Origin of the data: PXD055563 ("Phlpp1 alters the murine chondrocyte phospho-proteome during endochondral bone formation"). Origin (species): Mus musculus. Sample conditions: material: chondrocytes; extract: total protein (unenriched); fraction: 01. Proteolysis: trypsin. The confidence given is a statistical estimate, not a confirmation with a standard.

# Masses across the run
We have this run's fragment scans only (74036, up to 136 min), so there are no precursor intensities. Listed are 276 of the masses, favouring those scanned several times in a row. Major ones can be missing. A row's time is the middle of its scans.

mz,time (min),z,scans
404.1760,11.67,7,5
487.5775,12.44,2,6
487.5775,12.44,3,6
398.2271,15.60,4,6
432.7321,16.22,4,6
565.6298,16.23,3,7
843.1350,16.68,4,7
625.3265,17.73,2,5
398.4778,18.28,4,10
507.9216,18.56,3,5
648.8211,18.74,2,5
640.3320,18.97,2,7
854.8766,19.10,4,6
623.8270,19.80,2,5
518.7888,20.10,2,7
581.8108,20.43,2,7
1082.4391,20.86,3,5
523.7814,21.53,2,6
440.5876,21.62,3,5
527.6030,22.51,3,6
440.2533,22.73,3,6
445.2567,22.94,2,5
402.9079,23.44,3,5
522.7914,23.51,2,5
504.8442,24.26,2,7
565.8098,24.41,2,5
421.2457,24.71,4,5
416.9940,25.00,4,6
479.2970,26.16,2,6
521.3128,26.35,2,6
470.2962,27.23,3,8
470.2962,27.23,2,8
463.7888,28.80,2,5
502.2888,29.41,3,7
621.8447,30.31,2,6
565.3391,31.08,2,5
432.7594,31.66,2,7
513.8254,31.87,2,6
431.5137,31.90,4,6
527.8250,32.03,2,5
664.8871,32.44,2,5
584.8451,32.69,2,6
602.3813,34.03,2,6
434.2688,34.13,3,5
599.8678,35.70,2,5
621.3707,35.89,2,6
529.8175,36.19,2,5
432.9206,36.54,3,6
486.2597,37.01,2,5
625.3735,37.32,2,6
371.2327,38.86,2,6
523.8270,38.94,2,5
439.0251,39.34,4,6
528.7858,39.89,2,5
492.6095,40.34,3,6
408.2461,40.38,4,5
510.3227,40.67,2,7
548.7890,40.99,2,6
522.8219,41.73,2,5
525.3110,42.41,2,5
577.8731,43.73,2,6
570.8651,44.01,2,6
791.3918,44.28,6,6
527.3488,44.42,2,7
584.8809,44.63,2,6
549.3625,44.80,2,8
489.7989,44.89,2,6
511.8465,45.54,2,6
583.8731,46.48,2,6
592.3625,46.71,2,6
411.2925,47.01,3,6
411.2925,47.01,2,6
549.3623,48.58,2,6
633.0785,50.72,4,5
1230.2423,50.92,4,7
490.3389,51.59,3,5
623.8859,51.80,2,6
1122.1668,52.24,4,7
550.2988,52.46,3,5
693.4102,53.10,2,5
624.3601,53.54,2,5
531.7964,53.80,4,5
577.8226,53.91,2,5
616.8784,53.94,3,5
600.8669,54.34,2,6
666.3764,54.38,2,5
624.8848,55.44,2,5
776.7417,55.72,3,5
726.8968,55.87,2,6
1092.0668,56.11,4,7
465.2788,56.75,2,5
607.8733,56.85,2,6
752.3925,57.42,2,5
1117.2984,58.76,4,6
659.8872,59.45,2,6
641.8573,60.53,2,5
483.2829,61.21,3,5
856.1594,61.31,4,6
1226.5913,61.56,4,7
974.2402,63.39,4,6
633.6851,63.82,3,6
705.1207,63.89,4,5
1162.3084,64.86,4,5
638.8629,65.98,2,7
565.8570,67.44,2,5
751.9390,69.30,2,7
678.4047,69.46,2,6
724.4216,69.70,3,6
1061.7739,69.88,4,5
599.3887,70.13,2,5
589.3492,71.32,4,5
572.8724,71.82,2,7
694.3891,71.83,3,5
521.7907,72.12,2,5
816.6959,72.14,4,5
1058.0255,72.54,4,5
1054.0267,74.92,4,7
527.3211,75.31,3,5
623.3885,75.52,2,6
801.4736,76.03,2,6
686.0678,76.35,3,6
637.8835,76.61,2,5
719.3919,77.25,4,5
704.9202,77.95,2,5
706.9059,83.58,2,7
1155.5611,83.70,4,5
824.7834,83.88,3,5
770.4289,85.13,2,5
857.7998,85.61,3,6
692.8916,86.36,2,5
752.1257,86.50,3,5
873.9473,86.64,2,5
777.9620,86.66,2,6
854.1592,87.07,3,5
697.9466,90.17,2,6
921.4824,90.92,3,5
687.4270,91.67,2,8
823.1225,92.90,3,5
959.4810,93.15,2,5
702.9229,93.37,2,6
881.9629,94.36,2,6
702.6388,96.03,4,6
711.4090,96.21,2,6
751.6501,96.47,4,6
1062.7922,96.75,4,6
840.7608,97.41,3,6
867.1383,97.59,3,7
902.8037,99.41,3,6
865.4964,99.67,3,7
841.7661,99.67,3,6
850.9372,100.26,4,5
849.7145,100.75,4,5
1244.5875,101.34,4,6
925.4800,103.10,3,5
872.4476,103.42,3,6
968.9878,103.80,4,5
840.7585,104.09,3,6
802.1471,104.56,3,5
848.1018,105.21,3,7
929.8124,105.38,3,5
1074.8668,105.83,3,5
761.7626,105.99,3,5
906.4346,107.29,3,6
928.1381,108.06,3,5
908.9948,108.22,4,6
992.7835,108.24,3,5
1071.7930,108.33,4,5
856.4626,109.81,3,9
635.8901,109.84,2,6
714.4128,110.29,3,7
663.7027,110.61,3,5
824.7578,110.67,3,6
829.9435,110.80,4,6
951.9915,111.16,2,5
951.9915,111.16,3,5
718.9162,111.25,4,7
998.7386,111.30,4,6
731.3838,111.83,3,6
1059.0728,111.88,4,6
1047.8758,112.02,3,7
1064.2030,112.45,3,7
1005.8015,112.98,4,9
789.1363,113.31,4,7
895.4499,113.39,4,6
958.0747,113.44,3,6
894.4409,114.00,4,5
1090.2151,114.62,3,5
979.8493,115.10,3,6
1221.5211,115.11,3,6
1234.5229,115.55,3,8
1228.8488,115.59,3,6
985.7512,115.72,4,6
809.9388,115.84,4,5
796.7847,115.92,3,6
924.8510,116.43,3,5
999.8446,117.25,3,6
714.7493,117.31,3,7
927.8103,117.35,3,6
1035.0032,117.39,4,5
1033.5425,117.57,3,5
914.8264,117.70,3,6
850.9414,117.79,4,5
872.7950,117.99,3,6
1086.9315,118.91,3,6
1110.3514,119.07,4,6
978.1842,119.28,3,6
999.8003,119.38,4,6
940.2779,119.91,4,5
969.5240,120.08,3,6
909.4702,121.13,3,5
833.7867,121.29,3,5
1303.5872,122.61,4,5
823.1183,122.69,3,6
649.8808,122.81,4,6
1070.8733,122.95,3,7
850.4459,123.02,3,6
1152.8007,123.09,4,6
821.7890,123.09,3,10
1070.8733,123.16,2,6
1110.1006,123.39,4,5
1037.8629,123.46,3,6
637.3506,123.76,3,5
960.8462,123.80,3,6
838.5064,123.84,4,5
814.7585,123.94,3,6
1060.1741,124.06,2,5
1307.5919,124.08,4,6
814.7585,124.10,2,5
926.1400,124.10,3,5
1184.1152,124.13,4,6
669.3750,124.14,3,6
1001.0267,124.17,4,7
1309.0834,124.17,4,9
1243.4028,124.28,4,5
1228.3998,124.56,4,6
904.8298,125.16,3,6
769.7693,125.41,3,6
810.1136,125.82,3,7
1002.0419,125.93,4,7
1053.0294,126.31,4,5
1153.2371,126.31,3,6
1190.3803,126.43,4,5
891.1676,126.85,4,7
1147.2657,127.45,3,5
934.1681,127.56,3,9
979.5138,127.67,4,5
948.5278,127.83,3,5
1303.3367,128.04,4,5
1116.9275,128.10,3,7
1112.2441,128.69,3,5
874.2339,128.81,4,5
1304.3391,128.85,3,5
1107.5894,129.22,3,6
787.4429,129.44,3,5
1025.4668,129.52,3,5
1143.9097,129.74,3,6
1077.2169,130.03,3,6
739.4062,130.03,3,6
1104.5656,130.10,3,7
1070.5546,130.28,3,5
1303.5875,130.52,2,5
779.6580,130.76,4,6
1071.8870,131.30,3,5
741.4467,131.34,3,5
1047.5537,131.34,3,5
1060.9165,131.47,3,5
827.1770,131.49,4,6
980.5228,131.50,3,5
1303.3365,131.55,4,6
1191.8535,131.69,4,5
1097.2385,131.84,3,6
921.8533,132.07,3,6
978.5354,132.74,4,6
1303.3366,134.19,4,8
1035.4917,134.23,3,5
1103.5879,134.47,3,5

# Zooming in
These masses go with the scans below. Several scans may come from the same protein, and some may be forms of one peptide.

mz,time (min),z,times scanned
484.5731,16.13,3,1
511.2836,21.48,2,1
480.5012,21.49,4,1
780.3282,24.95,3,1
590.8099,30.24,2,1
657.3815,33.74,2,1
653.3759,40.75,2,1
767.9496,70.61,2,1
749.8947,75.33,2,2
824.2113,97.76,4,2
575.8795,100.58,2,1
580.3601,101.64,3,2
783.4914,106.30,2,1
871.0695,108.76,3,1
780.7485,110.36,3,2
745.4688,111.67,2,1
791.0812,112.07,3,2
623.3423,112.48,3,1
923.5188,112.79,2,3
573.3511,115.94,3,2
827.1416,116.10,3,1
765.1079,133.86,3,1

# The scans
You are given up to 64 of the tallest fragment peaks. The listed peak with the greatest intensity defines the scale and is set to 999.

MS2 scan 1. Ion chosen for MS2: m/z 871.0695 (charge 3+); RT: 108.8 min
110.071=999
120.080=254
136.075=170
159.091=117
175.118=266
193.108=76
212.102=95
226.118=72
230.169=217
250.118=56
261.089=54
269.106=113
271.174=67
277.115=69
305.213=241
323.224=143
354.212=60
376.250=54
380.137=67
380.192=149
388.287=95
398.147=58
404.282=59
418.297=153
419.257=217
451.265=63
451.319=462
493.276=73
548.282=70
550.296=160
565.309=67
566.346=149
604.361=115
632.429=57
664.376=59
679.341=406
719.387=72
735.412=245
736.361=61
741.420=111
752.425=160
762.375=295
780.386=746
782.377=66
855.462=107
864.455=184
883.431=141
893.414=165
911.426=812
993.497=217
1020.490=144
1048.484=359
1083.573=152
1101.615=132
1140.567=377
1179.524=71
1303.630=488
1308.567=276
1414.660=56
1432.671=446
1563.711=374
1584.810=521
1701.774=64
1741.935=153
Possible peptides: {"(tmtpro)-NMETMHMEYFEEAVNYLR": "almost certain"}
Protein: Acyl-coenzyme A thioesterase 1 (Acot1, O55137)
Peak labels: 110.07 is imm H, 120.08 is imm F, 136.08 is imm Y, 175.12 is y1, 261.09 is int ME, 269.11 is int MH, 271.17 is y2-NH3, 305.21 is cleaved tag, 380.14 is int HME-H2O, 398.15 is int HME, 419.26 is b1, 451.27 is y3, 548.28 is y4-NH3, 550.30 is b2, 565.31 is y4, 664.38 is y5, 679.34 is b3, 735.41 is y6, 762.38 is b4-H2O, 780.39 is b4, 864.46 is y7, 883.43 is a5, 893.41 is b5-H2O, 911.43 is b5, 993.50 is y8, 1020.49 is a6, 1048.48 is b6, 1140.57 is y9, 1179.52 is b7, 1303.63 is y10, 1308.57 is b8, 1414.66 is y11-H2O, 1432.67 is y11, 1563.71 is y12

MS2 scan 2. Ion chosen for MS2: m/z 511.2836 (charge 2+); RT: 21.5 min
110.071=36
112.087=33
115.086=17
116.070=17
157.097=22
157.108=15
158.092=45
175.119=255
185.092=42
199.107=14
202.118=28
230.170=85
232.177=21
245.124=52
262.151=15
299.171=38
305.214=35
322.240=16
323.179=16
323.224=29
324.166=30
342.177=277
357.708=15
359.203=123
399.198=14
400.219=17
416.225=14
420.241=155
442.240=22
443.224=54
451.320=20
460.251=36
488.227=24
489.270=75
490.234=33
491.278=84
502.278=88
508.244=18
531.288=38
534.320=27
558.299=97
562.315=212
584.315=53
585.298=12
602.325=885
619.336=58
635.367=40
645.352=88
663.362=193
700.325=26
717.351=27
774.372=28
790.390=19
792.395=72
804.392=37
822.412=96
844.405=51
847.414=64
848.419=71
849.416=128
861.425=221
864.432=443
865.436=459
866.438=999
Possible peptides: {"(tmtpro)-DAATPSR": "almost certain"}
Protein: Pre-mRNA-splicing factor ATP-dependent RNA helicase PRP16 (Dhx38, Q80X98)
Peak labels: 112.09 is imm R-NH3, 157.10 is int PS-CO, 157.11 is y1-H2O, 158.09 is y1-NH3, 175.12 is y1, 185.09 is int PS, 199.11 is int TP, 245.12 is y2-NH3, 262.15 is y2, 305.21 is cleaved tag, 342.18 is y3-NH3, 359.20 is y3, 420.24 is b1, 442.24 is y4-H2O, 443.22 is y4-NH3, 460.25 is y4, 491.28 is b2, 502.28 is precursor-H2O^2, 531.29 is y5, 534.32 is a3, 562.32 is b3, 584.32 is y6-H2O, 585.30 is y6-NH3, 602.33 is y6, 635.37 is a4, 645.35 is b4-H2O, 663.36 is b4

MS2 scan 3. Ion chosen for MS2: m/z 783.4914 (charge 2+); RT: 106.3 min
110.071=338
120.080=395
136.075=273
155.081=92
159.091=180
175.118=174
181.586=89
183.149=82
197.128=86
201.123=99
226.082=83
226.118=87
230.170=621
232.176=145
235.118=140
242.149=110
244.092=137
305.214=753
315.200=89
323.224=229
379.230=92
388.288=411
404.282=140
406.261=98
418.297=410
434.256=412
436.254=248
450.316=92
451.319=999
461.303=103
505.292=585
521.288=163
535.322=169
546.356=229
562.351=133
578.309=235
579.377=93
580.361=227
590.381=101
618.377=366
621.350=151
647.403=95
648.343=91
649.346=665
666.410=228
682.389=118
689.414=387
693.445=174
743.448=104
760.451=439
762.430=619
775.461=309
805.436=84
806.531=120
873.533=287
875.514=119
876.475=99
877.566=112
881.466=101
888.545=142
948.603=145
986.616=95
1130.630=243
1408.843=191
Possible peptides: {"(tmtpro)-EAIAALLEK(tmtpro)": "almost certain"}
Protein: Unconventional myosin-IXb (Myo9b, Q9QY06)
Peak labels: 305.21 is cleaved tag, 406.26 is a1, 434.26 is b1, 451.32 is y1, 505.29 is b2, 562.35 is y2-H2O, 580.36 is y2, 590.38 is a3, 618.38 is b3, 689.41 is b4, 693.45 is y3, 760.45 is b5, 806.53 is y4, 873.53 is b6, 877.57 is y5, 948.60 is y6, 986.62 is b7
Looks chimeric with: (tmtpro)-LQTQLNELQAQLSQK(tmtpro)/3 at m/z 784.12, with 546.36 is b2, 579.38 is y2, 647.40 is b3, 666.41 is y3, 775.46 is b4, 888.55 is b5

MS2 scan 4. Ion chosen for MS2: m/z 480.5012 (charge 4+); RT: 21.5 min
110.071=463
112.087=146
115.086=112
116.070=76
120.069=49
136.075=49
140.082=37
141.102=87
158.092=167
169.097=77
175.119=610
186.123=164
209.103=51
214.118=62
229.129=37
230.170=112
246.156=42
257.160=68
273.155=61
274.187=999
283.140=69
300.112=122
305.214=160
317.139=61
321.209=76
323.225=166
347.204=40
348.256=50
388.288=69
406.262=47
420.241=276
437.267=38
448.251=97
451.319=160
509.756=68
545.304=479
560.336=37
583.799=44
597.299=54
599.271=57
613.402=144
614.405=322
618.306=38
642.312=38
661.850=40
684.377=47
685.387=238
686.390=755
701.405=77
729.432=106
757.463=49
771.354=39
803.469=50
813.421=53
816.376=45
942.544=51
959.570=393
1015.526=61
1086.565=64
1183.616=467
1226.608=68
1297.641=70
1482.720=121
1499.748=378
Possible peptides: unknown

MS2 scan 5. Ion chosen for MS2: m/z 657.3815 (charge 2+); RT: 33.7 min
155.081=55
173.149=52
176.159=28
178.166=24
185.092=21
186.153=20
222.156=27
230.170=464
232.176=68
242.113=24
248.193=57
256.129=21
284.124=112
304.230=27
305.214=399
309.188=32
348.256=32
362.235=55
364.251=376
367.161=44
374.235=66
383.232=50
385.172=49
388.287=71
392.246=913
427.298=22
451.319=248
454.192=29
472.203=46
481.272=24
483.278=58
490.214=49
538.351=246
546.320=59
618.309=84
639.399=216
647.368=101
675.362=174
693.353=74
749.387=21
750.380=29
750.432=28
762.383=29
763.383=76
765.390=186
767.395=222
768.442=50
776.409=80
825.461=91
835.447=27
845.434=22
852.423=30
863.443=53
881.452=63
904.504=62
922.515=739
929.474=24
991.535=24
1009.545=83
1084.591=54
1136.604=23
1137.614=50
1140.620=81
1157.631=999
Possible peptides: {"(tmtpro)-SPGETSK(tmtpro)": "almost certain"}
Protein: NSFL1 cofactor p47 (Nsfl1c, Q9CZ44)
Peak labels: 155.08 is int PG, 284.12 is int PGE, 305.21 is cleaved tag, 364.25 is a1, 385.17 is int PGET, 392.25 is b1, 451.32 is y1, 472.20 is int PGETS, 538.35 is y2, 546.32 is b3, 639.40 is y3, 647.37 is a4, 675.36 is b4, 750.43 is y4-H2O, 768.44 is y4, 776.41 is b5, 825.46 is y5, 835.45 is a6, 845.43 is b6-H2O, 863.44 is b6, 904.50 is y6-H2O, 922.52 is y6

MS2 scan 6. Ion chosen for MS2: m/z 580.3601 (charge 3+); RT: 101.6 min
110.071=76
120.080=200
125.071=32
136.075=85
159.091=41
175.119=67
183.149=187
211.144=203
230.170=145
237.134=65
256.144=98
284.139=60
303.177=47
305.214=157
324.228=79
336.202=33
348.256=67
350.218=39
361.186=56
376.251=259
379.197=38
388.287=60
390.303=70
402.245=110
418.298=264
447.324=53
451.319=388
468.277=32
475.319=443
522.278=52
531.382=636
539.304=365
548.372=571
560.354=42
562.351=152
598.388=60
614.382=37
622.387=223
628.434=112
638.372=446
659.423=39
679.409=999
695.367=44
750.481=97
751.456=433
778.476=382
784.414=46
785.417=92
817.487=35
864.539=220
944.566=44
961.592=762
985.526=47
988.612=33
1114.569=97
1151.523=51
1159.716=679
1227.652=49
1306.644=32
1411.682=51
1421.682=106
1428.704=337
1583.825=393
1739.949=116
Possible peptides: {"(tmtpro)-AVFGVPLIVHVQR": "almost certain"}
Protein: StAR-related lipid transfer protein 13 (Stard13, Q923Q2)
Peak labels: 110.07 is imm H, 120.08 is imm F, 175.12 is y1, 183.15 is int PL-CO, 211.14 is int PL, 237.13 is int VH, 303.18 is y2, 305.21 is cleaved tag, 324.23 is int PLI, 336.20 is int VHV, 348.26 is a1, 350.22 is int IVH, 376.25 is b1, 402.25 is y3, 447.32 is a2, 475.32 is b2, 522.28 is y4-NH3, 539.30 is y4, 560.35 is int PLIVH, 622.39 is b3, 638.37 is y5, 659.42 is int PLIVHV, 679.41 is b4, 750.48 is a5, 751.46 is y6, 778.48 is b5, 864.54 is y7, 944.57 is y8-NH3, 961.59 is y8, 988.61 is b7

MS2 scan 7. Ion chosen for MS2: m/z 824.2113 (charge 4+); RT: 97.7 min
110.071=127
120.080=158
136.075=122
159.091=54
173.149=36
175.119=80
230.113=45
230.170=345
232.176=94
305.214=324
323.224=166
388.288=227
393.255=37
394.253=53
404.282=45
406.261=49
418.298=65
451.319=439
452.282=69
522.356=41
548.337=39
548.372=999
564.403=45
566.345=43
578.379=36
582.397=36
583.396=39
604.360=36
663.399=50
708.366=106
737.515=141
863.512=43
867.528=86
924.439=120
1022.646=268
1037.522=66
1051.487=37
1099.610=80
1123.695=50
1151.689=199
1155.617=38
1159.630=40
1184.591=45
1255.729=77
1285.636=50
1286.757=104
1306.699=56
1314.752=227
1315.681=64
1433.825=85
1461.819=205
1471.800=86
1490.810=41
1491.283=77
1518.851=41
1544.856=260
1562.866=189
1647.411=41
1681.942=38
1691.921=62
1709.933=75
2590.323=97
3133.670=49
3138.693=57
Possible peptides: {"(tmtpro)-K(tmtpro)IGDEYFTFITDC(cam)K(tmtpro)DPK(tmtpro)": "almost certain"}
Protein: T-complex protein 1 subunit gamma (Cct3, P80318)
Peak labels: 120.08 is imm F, 136.08 is imm Y, 305.21 is cleaved tag, 451.32 is y1, 548.34 is int K(tmtpro)D, 548.37 is y2, 663.40 is y3, 708.37 is int DC(cam)K(tmtpro), 737.52 is b1, 1022.65 is b4, 1123.70 is a5, 1151.69 is b5, 1255.73 is y5, 1286.76 is a6, 1314.75 is b6, 1433.83 is a7, 1461.82 is b7, 1471.80 is y7, 1544.86 is b8-H2O, 1562.87 is b8, 1647.41 is precursor^2, 1681.94 is a9, 1691.92 is b9-H2O, 1709.93 is b9

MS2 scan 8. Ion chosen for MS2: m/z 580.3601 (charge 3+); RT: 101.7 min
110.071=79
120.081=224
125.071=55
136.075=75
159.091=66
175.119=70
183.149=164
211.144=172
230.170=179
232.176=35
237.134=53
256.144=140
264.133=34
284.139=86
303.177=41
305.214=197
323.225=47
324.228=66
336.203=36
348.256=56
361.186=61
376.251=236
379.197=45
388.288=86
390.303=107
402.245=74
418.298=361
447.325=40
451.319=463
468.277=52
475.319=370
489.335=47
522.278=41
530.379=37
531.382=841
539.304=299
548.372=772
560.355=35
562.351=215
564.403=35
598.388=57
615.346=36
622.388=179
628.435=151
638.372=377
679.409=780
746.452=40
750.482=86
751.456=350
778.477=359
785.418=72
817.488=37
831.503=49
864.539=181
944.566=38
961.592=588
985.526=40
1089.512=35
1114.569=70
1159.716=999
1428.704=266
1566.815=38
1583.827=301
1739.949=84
Same precursor as scan 6 and at about the same time. Recurring here: that scan's y1, y2, y3, y4, y5, y6, y7 and y8.
Possible peptides: {"(tmtpro)-AVFGVPLIVHVQR": "almost certain"}
Protein: StAR-related lipid transfer protein 13 (Stard13, Q923Q2)
Peak labels: 110.07 is imm H, 120.08 is imm F, 175.12 is y1, 303.18 is y2, 305.21 is cleaved tag, 324.23 is int PLI, 336.20 is int VHV, 348.26 is a1, 376.25 is b1, 402.25 is y3, 447.33 is a2, 475.32 is b2, 522.28 is y4-NH3, 539.30 is y4, 560.36 is int PLIVH, 622.39 is b3, 638.37 is y5, 679.41 is b4, 750.48 is a5, 751.46 is y6, 778.48 is b5, 864.54 is y7, 944.57 is y8-NH3, 961.59 is y8

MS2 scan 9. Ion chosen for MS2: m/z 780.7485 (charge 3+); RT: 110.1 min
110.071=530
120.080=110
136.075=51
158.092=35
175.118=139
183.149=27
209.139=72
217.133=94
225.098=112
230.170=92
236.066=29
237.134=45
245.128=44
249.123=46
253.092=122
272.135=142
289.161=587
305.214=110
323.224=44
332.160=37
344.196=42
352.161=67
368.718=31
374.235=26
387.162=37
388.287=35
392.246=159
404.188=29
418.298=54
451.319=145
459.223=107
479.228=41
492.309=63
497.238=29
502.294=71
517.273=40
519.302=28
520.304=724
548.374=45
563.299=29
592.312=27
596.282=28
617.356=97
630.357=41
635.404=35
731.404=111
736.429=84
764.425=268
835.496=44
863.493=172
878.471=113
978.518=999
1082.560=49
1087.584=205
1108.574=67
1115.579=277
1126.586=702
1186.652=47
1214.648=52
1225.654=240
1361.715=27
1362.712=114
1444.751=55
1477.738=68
Possible peptides: {"(tmtpro)-SQPFVDHVFTFTILDNR": "almost certain"}
Protein: Ribosome biogenesis protein BRX1 homolog (Brix1, Q9DCA5)
Peak labels: 110.07 is imm H, 120.08 is imm F, 158.09 is y1-NH3, 175.12 is y1, 209.14 is int HV-CO, 217.13 is int PF-CO, 225.10 is int DH-CO, 237.13 is int HV, 245.13 is int PF, 249.12 is int FT, 253.09 is int DH, 272.14 is y2-NH3, 289.16 is y2, 305.21 is cleaved tag, 344.20 is int PFV, 352.16 is int VDH, 387.16 is y3-NH3, 392.25 is b1, 404.19 is y3, 459.22 is int PFVD, 492.31 is a2, 497.24 is int FTFT, 502.29 is b2-H2O, 517.27 is y4, 520.30 is b2, 596.28 is int PFVDH, 617.36 is b3, 630.36 is y5, 731.40 is y6, 736.43 is a4, 764.43 is b4, 835.50 is a5, 863.49 is b5, 878.47 is y7, 978.52 is b6, 1087.58 is a7, 1108.57 is y9-H2O, 1115.58 is b7, 1126.59 is y9, 1186.65 is a8, 1214.65 is b8, 1225.65 is y10, 1361.72 is b9, 1362.71 is y11, 1444.75 is b10-H2O, 1477.74 is y12

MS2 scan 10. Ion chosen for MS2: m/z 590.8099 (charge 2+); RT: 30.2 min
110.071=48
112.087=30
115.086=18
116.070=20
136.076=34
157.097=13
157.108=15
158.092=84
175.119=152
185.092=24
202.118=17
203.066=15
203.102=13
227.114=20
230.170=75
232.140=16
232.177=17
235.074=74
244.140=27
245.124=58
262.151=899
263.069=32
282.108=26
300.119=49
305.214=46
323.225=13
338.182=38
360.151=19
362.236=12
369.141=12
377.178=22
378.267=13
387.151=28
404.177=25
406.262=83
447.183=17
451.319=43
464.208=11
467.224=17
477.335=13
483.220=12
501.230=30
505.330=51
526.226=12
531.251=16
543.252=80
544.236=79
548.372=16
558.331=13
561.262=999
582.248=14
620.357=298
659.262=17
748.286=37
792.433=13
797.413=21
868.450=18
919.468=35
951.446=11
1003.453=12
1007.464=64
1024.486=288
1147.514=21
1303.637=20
Possible peptides: {"(tmtpro)-TVDPSDSR": "almost certain"}
Protein: WD repeat-containing protein 81 (Wdr81, Q5ND34)
Peak labels: 112.09 is imm R-NH3, 157.10 is int PS-CO, 157.11 is y1-H2O, 158.09 is y1-NH3, 175.12 is y1, 185.09 is int PS, 203.07 is int SD, 244.14 is y2-H2O, 245.12 is y2-NH3, 262.15 is y2, 282.11 is int DPS-H2O, 300.12 is int DPS, 305.21 is cleaved tag, 360.15 is y3-NH3, 377.18 is y3, 378.27 is a1, 387.15 is int PSDS, 406.26 is b1, 447.18 is y4-NH3, 464.21 is y4, 477.34 is a2, 505.33 is b2, 543.25 is y5-H2O, 544.24 is y5-NH3, 561.26 is y5, 620.36 is b3, 659.26 is y6-NH3, 919.47 is b6

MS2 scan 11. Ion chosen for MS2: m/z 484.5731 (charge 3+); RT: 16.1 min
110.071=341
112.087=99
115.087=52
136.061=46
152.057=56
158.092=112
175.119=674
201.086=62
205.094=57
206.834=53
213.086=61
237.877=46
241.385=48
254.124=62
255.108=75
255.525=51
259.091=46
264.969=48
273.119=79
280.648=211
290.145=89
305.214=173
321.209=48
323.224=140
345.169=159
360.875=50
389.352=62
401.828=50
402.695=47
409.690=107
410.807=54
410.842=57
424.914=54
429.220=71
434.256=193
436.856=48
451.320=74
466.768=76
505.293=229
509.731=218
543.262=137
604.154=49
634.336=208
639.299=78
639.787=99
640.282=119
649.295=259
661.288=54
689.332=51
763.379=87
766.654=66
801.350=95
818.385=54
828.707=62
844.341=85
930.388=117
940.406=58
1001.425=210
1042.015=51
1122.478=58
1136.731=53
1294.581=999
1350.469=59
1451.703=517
Possible peptides: {"(tmtpro)-EAEEENRDR": "almost certain"}
Protein: Ribosome biogenesis protein BRX1 homolog (Brix1, Q9DCA5)
Peak labels: 112.09 is imm R-NH3, 158.09 is y1-NH3, 175.12 is y1, 201.09 is int AE, 259.09 is int EE, 273.12 is y2-NH3, 280.65 is y4^2, 290.15 is y2, 305.21 is cleaved tag, 345.17 is y5^2, 409.69 is y6^2, 429.22 is y3-NH3, 434.26 is b1, 505.29 is b2, 509.73 is y8^2, 543.26 is y4-NH3, 634.34 is b3, 639.30 is b8^2, 689.33 is y5, 763.38 is b4, 801.35 is y6-NH3, 930.39 is y7-NH3, 1001.43 is y8-NH3, 1451.70 is precursor

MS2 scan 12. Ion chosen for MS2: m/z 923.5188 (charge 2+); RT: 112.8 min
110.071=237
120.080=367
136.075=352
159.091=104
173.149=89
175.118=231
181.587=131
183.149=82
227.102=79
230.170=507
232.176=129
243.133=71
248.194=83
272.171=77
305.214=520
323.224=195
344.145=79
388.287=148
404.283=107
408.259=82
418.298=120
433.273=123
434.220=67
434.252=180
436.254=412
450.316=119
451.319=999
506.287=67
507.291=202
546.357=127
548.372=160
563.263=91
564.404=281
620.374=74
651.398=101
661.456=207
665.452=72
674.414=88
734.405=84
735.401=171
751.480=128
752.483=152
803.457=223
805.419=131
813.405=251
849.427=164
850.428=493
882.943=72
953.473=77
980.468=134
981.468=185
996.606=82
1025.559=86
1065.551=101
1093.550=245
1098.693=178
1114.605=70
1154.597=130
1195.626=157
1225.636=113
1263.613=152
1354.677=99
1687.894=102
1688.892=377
Possible peptides: {"(tmtpro)-MALDDMISTLK(tmtpro)": "almost certain"}
Protein: T-complex protein 1 subunit gamma (Cct3, P80318)
Peak labels: 305.21 is cleaved tag, 344.15 is int LDD, 408.26 is a1, 436.25 is b1, 451.32 is y1, 507.29 is b2, 564.40 is y2, 620.37 is b3, 665.45 is y3, 735.40 is b4, 752.48 is y4, 850.43 is b5, 953.47 is a6, 981.47 is b6, 996.61 is y6
Looks chimeric with: (tmtpro)-QLQEFSSAIEEYNSALAEK(tmtpro)/3 at m/z 922.49, with 546.36 is b2, 651.40 is y3, 674.41 is b3, 803.46 is b4, 1195.63 is b8

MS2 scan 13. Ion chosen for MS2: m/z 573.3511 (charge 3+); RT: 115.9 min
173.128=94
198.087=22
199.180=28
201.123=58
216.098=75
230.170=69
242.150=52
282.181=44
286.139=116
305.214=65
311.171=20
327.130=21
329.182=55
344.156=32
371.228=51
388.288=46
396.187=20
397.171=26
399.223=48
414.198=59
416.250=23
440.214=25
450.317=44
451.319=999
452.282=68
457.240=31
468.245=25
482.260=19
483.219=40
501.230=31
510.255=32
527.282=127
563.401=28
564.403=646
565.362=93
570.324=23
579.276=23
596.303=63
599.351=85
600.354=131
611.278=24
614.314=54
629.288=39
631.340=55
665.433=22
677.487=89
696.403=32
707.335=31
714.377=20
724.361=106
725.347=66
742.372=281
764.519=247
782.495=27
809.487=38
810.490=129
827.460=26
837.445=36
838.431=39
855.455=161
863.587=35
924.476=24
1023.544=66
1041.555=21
Possible peptides: unassigned

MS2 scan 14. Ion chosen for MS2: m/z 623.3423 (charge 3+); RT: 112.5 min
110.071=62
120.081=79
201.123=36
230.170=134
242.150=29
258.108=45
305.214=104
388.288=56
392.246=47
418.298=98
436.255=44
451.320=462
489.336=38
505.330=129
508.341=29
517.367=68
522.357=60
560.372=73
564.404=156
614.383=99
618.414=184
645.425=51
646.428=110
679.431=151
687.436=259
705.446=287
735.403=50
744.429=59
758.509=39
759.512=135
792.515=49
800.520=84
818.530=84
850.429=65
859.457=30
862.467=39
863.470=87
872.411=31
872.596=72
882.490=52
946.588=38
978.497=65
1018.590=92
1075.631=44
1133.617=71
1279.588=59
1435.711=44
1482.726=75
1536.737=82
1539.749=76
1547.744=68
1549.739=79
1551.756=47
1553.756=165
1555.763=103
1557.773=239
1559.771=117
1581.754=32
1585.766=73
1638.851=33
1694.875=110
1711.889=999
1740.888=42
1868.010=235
Possible peptides: unidentified

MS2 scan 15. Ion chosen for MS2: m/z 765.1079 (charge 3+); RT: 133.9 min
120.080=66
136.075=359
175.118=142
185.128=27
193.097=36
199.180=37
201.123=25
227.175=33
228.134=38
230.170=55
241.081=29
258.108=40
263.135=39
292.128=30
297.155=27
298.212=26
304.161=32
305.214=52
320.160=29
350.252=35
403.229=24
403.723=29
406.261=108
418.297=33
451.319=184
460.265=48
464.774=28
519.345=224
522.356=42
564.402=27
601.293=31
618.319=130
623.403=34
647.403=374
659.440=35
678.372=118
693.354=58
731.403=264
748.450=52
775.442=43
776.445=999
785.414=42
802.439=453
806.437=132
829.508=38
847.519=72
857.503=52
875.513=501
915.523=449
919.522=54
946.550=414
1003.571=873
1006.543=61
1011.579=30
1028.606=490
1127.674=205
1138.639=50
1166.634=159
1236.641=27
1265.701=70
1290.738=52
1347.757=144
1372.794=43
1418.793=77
Possible peptides: {"(tmtpro)-TIQEVAGYVLIALNTVER": "almost certain"}
Protein: Epidermal growth factor receptor (Egfr, Q01279)
Peak labels: 136.08 is imm Y, 175.12 is y1, 185.13 is int IA, 199.18 is int LI-CO, 201.12 is int TV, 227.18 is int LI, 228.13 is int LN, 258.11 is int QE, 292.13 is int AGY, 298.21 is int LIA, 304.16 is y2, 305.21 is cleaved tag, 320.16 is int GYV, 403.23 is y3, 406.26 is b1, 519.35 is b2, 601.29 is y5-NH3, 618.32 is y5, 647.40 is b3, 731.40 is y6, 748.45 is a4, 776.45 is b4, 785.41 is y7-NH3, 802.44 is y7, 847.52 is a5, 857.50 is b5-H2O, 875.51 is b5, 915.52 is y8, 946.55 is b6, 1003.57 is b7, 1011.58 is y9-NH3, 1028.61 is y9, 1127.67 is y10, 1138.64 is a8, 1166.63 is b8, 1265.70 is b9, 1290.74 is y11, 1347.76 is y12, 1418.79 is y13

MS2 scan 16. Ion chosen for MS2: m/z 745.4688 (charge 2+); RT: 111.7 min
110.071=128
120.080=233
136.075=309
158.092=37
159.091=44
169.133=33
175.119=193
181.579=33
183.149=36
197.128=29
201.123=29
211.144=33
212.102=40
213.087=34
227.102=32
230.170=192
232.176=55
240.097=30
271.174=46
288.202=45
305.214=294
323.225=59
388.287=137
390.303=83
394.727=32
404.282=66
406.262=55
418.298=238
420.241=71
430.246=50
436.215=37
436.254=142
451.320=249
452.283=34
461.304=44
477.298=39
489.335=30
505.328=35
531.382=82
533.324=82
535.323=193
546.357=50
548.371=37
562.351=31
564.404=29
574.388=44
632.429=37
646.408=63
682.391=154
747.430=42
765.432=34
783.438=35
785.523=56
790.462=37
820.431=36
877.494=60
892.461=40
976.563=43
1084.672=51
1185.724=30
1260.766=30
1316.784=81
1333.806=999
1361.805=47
Possible peptides: {"(tmtpro)-TAVETAVLLLR": "highly likely"}
Protein: T-complex protein 1 subunit gamma (Cct3, P80318)
Peak labels: 158.09 is y1-NH3, 175.12 is y1, 271.17 is y2-NH3, 288.20 is y2, 305.21 is cleaved tag, 406.26 is b1, 477.30 is b2, 548.37 is a3, 785.52 is y7, 877.49 is b6, 976.56 is b7, 1084.67 is y10

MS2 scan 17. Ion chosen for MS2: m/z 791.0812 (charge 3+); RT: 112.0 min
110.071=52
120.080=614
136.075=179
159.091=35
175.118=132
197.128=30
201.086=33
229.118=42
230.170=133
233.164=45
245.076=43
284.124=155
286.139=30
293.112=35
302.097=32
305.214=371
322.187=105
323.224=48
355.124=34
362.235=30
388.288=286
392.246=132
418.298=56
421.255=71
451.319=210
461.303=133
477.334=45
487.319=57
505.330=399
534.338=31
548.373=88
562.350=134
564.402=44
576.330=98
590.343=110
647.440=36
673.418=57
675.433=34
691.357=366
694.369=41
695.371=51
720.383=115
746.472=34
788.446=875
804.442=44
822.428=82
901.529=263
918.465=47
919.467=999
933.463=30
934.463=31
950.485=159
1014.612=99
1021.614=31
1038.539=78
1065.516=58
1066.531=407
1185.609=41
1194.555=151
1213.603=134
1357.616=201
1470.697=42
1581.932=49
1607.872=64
Possible peptides: {"(tmtpro)-SLPADILYEDQQC(cam)LVFR": "almost certain"}
Protein: Adenosine 5'-monophosphoramidase HINT2 (Hint2, Q9D0S9)
Peak labels: 120.08 is imm F, 136.08 is imm Y, 175.12 is y1, 229.12 is int DI, 245.08 is int ED, 284.12 is int PAD, 293.11 is int YE, 305.21 is cleaved tag, 322.19 is y2, 392.25 is b1, 421.26 is y3, 477.33 is a2, 487.32 is b2-H2O, 505.33 is b2, 534.34 is y4, 673.42 is b4, 694.37 is y5, 788.45 is b5, 822.43 is y6, 901.53 is b6, 933.46 is y7-NH3, 934.46 is y7-NH3 M+1, 950.49 is y7, 1014.61 is b7, 1065.52 is y8, 1194.56 is y9, 1357.62 is y10, 1470.70 is y11

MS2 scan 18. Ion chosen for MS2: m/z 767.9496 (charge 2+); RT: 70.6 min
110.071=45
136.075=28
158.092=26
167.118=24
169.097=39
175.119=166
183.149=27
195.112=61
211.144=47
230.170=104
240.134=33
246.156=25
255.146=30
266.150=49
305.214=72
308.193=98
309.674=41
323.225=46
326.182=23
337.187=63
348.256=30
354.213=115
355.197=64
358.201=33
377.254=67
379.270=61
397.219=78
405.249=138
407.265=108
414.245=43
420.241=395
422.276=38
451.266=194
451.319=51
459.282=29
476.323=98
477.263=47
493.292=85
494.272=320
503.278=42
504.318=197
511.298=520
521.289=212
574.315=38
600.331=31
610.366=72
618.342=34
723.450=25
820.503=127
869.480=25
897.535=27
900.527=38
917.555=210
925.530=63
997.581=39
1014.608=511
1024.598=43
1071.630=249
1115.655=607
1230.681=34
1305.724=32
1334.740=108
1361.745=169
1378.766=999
Possible peptides: {"(tmtpro)-DTPPPLVPPAAR": "almost certain"}
Protein: Methylosome protein WDR77 (Wdr77, Q99J09)
Peak labels: 158.09 is y1-NH3, 167.12 is int PP-CO, 169.10 is int PA, 175.12 is y1, 183.15 is int PL-CO, 195.11 is int PP, 211.14 is int PL, 240.13 is int PAA, 246.16 is y2, 266.15 is int PPA, 305.21 is cleaved tag, 337.19 is int PPAA, 397.22 is y4-NH3, 405.25 is int PPPL, 407.27 is int PPLV, 414.25 is y4, 420.24 is b1, 459.28 is y9^2, 493.29 is a2, 494.27 is y5-NH3, 503.28 is b2-H2O, 504.32 is int PPPLV, 511.30 is y5, 521.29 is b2, 600.33 is b3-H2O, 610.37 is y6, 618.34 is b3, 723.45 is y7, 820.50 is y8, 897.54 is a6, 900.53 is y9-NH3, 917.56 is y9, 925.53 is b6, 997.58 is y10-NH3, 1014.61 is y10, 1024.60 is b7, 1115.66 is y11

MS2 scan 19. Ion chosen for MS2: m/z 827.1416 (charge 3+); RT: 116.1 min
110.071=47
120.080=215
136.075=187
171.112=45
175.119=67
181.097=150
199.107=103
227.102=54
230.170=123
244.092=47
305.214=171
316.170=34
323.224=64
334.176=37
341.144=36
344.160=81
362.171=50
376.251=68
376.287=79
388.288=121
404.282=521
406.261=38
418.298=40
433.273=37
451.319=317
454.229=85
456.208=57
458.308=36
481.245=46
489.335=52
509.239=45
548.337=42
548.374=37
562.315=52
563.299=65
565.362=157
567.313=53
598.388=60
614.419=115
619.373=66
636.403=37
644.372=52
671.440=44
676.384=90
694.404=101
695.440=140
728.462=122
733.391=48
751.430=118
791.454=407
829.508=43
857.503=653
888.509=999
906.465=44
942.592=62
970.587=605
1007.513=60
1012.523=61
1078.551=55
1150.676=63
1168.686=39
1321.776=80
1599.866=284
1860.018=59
Possible peptides: {"(tmtpro)-VPLGGELPTYFLPPENK(tmtpro)": "almost certain"}
Protein: Tetratricopeptide repeat protein 17 (Ttc17, E9PVB5)
Peak labels: 120.08 is imm F, 136.08 is imm Y, 171.11 is int LG, 181.10 is int PT-H2O, 199.11 is int PT, 227.10 is int PE, 244.09 is int EN, 305.21 is cleaved tag, 341.14 is int PEN, 344.16 is int PTY-H2O, 362.17 is int PTY, 376.29 is a1, 404.28 is b1, 451.32 is y1, 454.23 is int PLGGE, 509.24 is int PTYF, 548.34 is y2-NH3, 565.36 is y2, 567.31 is int PLGGEL, 614.42 is b3, 671.44 is b4, 694.40 is y3, 728.46 is b5, 791.45 is y4, 829.51 is a6, 857.50 is b6, 888.51 is y5, 942.59 is a7, 970.59 is b7, 1150.68 is b9-H2O, 1168.69 is b9

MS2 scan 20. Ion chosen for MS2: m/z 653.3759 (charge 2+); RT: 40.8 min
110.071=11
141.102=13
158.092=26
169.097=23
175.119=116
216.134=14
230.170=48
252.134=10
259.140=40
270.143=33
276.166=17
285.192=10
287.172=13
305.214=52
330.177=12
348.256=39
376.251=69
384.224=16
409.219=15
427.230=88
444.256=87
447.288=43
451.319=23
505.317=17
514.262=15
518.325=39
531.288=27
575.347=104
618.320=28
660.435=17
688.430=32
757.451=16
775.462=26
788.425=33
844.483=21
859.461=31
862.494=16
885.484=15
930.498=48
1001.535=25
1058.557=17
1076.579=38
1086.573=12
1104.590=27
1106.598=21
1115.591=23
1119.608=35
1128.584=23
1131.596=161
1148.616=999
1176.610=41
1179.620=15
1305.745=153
Possible peptides: {"(tmtpro)-AAAGISSPATR": "almost certain"}
Protein: a variant or close relative of Unconventional myosin-IXb (Myo9b, Q9QY06)
Peak labels: 158.09 is y1-NH3, 175.12 is y1, 252.13 is int PAT-H2O, 259.14 is y2-NH3, 270.14 is int PAT, 276.17 is y2, 305.21 is cleaved tag, 330.18 is y3-NH3, 348.26 is a1, 376.25 is b1, 427.23 is y4-NH3, 444.26 is y4, 447.29 is b2, 514.26 is y5-NH3, 518.33 is b3, 531.29 is y5, 575.35 is b4, 618.32 is y6, 660.44 is a5, 688.43 is b5, 757.45 is b6-H2O, 775.46 is b6, 788.43 is y8, 844.48 is b7-H2O, 859.46 is y9, 862.49 is b7, 930.50 is y10, 1305.75 is precursor

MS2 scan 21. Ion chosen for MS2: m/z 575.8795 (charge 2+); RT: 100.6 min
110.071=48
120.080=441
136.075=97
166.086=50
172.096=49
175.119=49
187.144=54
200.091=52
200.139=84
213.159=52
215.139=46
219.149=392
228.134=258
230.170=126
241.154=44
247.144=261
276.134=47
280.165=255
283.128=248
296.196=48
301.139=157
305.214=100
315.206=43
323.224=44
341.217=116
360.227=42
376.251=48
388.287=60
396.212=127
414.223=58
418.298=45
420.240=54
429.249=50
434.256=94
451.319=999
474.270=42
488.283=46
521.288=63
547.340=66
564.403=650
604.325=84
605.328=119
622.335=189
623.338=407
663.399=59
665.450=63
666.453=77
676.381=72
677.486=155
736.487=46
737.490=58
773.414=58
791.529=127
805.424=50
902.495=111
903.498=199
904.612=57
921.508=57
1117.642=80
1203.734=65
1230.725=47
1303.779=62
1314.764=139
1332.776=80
Possible peptides: {"FVLNLIK(tmtpro)": "almost certain"}
Protein: Ribosome biogenesis protein BRX1 homolog (Brix1, Q9DCA5)
Peak labels: 120.08 is imm F, 219.15 is a2, 247.14 is b2, 305.21 is cleaved tag, 341.22 is int LNL, 360.23 is b3, 451.32 is y1, 474.27 is b4, 564.40 is y2, 677.49 is y3, 791.53 is y4, 904.61 is y5

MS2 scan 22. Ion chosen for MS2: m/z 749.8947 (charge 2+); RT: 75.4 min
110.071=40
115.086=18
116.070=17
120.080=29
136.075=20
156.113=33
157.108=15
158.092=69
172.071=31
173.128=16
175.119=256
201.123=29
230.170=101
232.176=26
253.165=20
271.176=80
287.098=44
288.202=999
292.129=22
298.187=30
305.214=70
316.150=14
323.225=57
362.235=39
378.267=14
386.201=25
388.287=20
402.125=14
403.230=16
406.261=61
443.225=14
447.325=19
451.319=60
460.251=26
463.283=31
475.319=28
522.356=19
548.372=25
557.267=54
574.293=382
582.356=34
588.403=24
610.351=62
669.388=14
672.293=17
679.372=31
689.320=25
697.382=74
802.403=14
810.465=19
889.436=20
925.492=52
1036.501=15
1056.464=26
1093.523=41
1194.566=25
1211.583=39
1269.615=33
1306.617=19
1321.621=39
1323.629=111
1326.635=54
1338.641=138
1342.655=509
Possible peptides: {"(tmtpro)-TGFSLDNGDLR": "almost certain"}
Protein: NSFL1 cofactor p47 (Nsfl1c, Q9CZ44)
Peak labels: 120.08 is imm F, 157.11 is y1-H2O, 158.09 is y1-NH3, 172.07 is int NG, 173.13 is int SL-CO, 175.12 is y1, 201.12 is int SL, 271.18 is y2-NH3, 287.10 is int DNG, 288.20 is y2, 292.13 is int GFS, 305.21 is cleaved tag, 316.15 is int SLD, 378.27 is a1, 386.20 is y3-NH3, 402.13 is int DNGD, 403.23 is y3, 406.26 is b1, 443.23 is y4-NH3, 460.25 is y4, 463.28 is b2, 557.27 is y5-NH3, 574.29 is y5, 582.36 is a3, 610.35 is b3, 669.39 is a4, 672.29 is y6-NH3, 679.37 is b4-H2O, 689.32 is y6, 697.38 is b4, 802.40 is y7, 810.47 is b5, 889.44 is y8, 925.49 is b6, 1036.50 is y9, 1093.52 is y10, 1194.57 is b9-NH3, 1211.58 is b9

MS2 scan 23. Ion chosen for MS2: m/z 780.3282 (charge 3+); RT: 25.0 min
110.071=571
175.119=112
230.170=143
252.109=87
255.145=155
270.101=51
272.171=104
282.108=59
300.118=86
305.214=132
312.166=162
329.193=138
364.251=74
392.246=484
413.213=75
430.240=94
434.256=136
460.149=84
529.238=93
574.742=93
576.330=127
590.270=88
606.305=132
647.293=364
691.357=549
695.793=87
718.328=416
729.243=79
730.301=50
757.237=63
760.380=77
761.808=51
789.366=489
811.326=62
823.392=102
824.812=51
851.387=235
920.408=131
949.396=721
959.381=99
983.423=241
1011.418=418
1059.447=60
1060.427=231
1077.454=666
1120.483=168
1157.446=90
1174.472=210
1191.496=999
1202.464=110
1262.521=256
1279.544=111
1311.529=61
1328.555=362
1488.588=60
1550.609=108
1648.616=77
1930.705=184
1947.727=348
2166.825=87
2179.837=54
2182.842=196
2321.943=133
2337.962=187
Possible peptides: {"(tmtpro)-SPSDC(cam)C(cam)HNQC(cam)AAGC(cam)TGPR": "almost certain"}
Protein: Epidermal growth factor receptor (Egfr, Q01279)
Peak labels: 110.07 is imm H, 175.12 is y1, 252.11 is int HN, 255.15 is y2-NH3, 272.17 is y2, 282.11 is int PSD-H2O, 300.12 is int PSD, 305.21 is cleaved tag, 312.17 is y3-NH3, 329.19 is y3, 364.25 is a1, 392.25 is b1, 413.21 is y4-NH3, 430.24 is y4, 460.15 is int PSDC(cam), 574.74 is b7^2, 576.33 is b3, 590.27 is y5, 647.29 is y6, 691.36 is b4, 695.79 is b9^2, 718.33 is y7, 757.24 is int PSDC(cam)C(cam)H, 789.37 is y8, 811.33 is b11^2, 823.39 is a5, 824.81 is y14^2, 851.39 is b5, 949.40 is y9, 983.42 is a6, 1011.42 is b6, 1059.45 is y10-H2O, 1060.43 is y10-NH3, 1077.45 is y10, 1174.47 is y11-NH3, 1191.50 is y11, 1262.52 is b8, 1311.53 is y12-NH3, 1328.56 is y12, 1488.59 is y13, 1550.61 is b10, 1648.62 is y14, 1930.71 is y17-NH3, 1947.73 is y17

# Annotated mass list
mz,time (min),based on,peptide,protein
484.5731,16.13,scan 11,(tmtpro)-EAEEENRDR,Brix1
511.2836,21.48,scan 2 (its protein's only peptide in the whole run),(tmtpro)-DAATPSR,Dhx38 (rests on one peptide)
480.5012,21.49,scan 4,unassigned,-
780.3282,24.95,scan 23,(tmtpro)-SPSDC(cam)C(cam)HNQC(cam)AAGC(cam)TGPR,Egfr
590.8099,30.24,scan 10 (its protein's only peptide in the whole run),(tmtpro)-TVDPSDSR,Wdr81 (rests on one peptide)
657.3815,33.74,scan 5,(tmtpro)-SPGETSK(tmtpro),Nsfl1c
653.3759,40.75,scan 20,(tmtpro)-AAAGISSPATR,a variant or close relative of Myo9b
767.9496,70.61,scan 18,(tmtpro)-DTPPPLVPPAAR,Wdr77
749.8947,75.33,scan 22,(tmtpro)-TGFSLDNGDLR,Nsfl1c
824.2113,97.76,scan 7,(tmtpro)-K(tmtpro)IGDEYFTFITDC(cam)K(tmtpro)DPK(tmtpro),Cct3
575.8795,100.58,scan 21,FVLNLIK(tmtpro),Brix1
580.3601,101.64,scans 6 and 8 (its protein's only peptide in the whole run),(tmtpro)-AVFGVPLIVHVQR,Stard13 (rests on one peptide)
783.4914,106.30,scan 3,(tmtpro)-EAIAALLEK(tmtpro),Myo9b
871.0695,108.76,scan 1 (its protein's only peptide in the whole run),(tmtpro)-NMETMHMEYFEEAVNYLR,Acot1 (rests on one peptide)
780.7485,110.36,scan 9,(tmtpro)-SQPFVDHVFTFTILDNR,Brix1
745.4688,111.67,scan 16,(tmtpro)-TAVETAVLLLR,Cct3
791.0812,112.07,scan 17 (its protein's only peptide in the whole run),(tmtpro)-SLPADILYEDQQC(cam)LVFR,Hint2 (rests on one peptide)
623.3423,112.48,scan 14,unassigned,-
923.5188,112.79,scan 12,(tmtpro)-MALDDMISTLK(tmtpro),Cct3
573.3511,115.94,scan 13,unassigned,-
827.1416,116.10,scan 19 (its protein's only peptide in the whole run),(tmtpro)-VPLGGELPTYFLPPENK(tmtpro),Ttc17 (rests on one peptide)
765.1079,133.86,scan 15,(tmtpro)-TIQEVAGYVLIALNTVER,Egfr

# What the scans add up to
- Scans 3 and 20: 2 peptides of Unconventional myosin-IXb (Myo9b, Q9QY06) or of its close relatives.
- Scans 5 and 22: 2 peptides of NSFL1 cofactor p47 (Nsfl1c, Q9CZ44). These scans cover residues 140-146 and 189-199 of its 370 residues.
- Scans 7, 12 and 16: 3 peptides of T-complex protein 1 subunit gamma (Cct3, P80318). These scans cover residues 128-138, 354-370 and 508-518 of its 545 residues.
- Scans 9, 11 and 21: 3 peptides of Ribosome biogenesis protein BRX1 homolog (Brix1, Q9DCA5). These scans cover residues 38-46, 198-214 and 236-242 of its 353 residues.
- Scans 15 and 23: 2 peptides of Epidermal growth factor receptor (Egfr, Q01279). These scans cover residues 81-98 and 227-244 of its 1210 residues.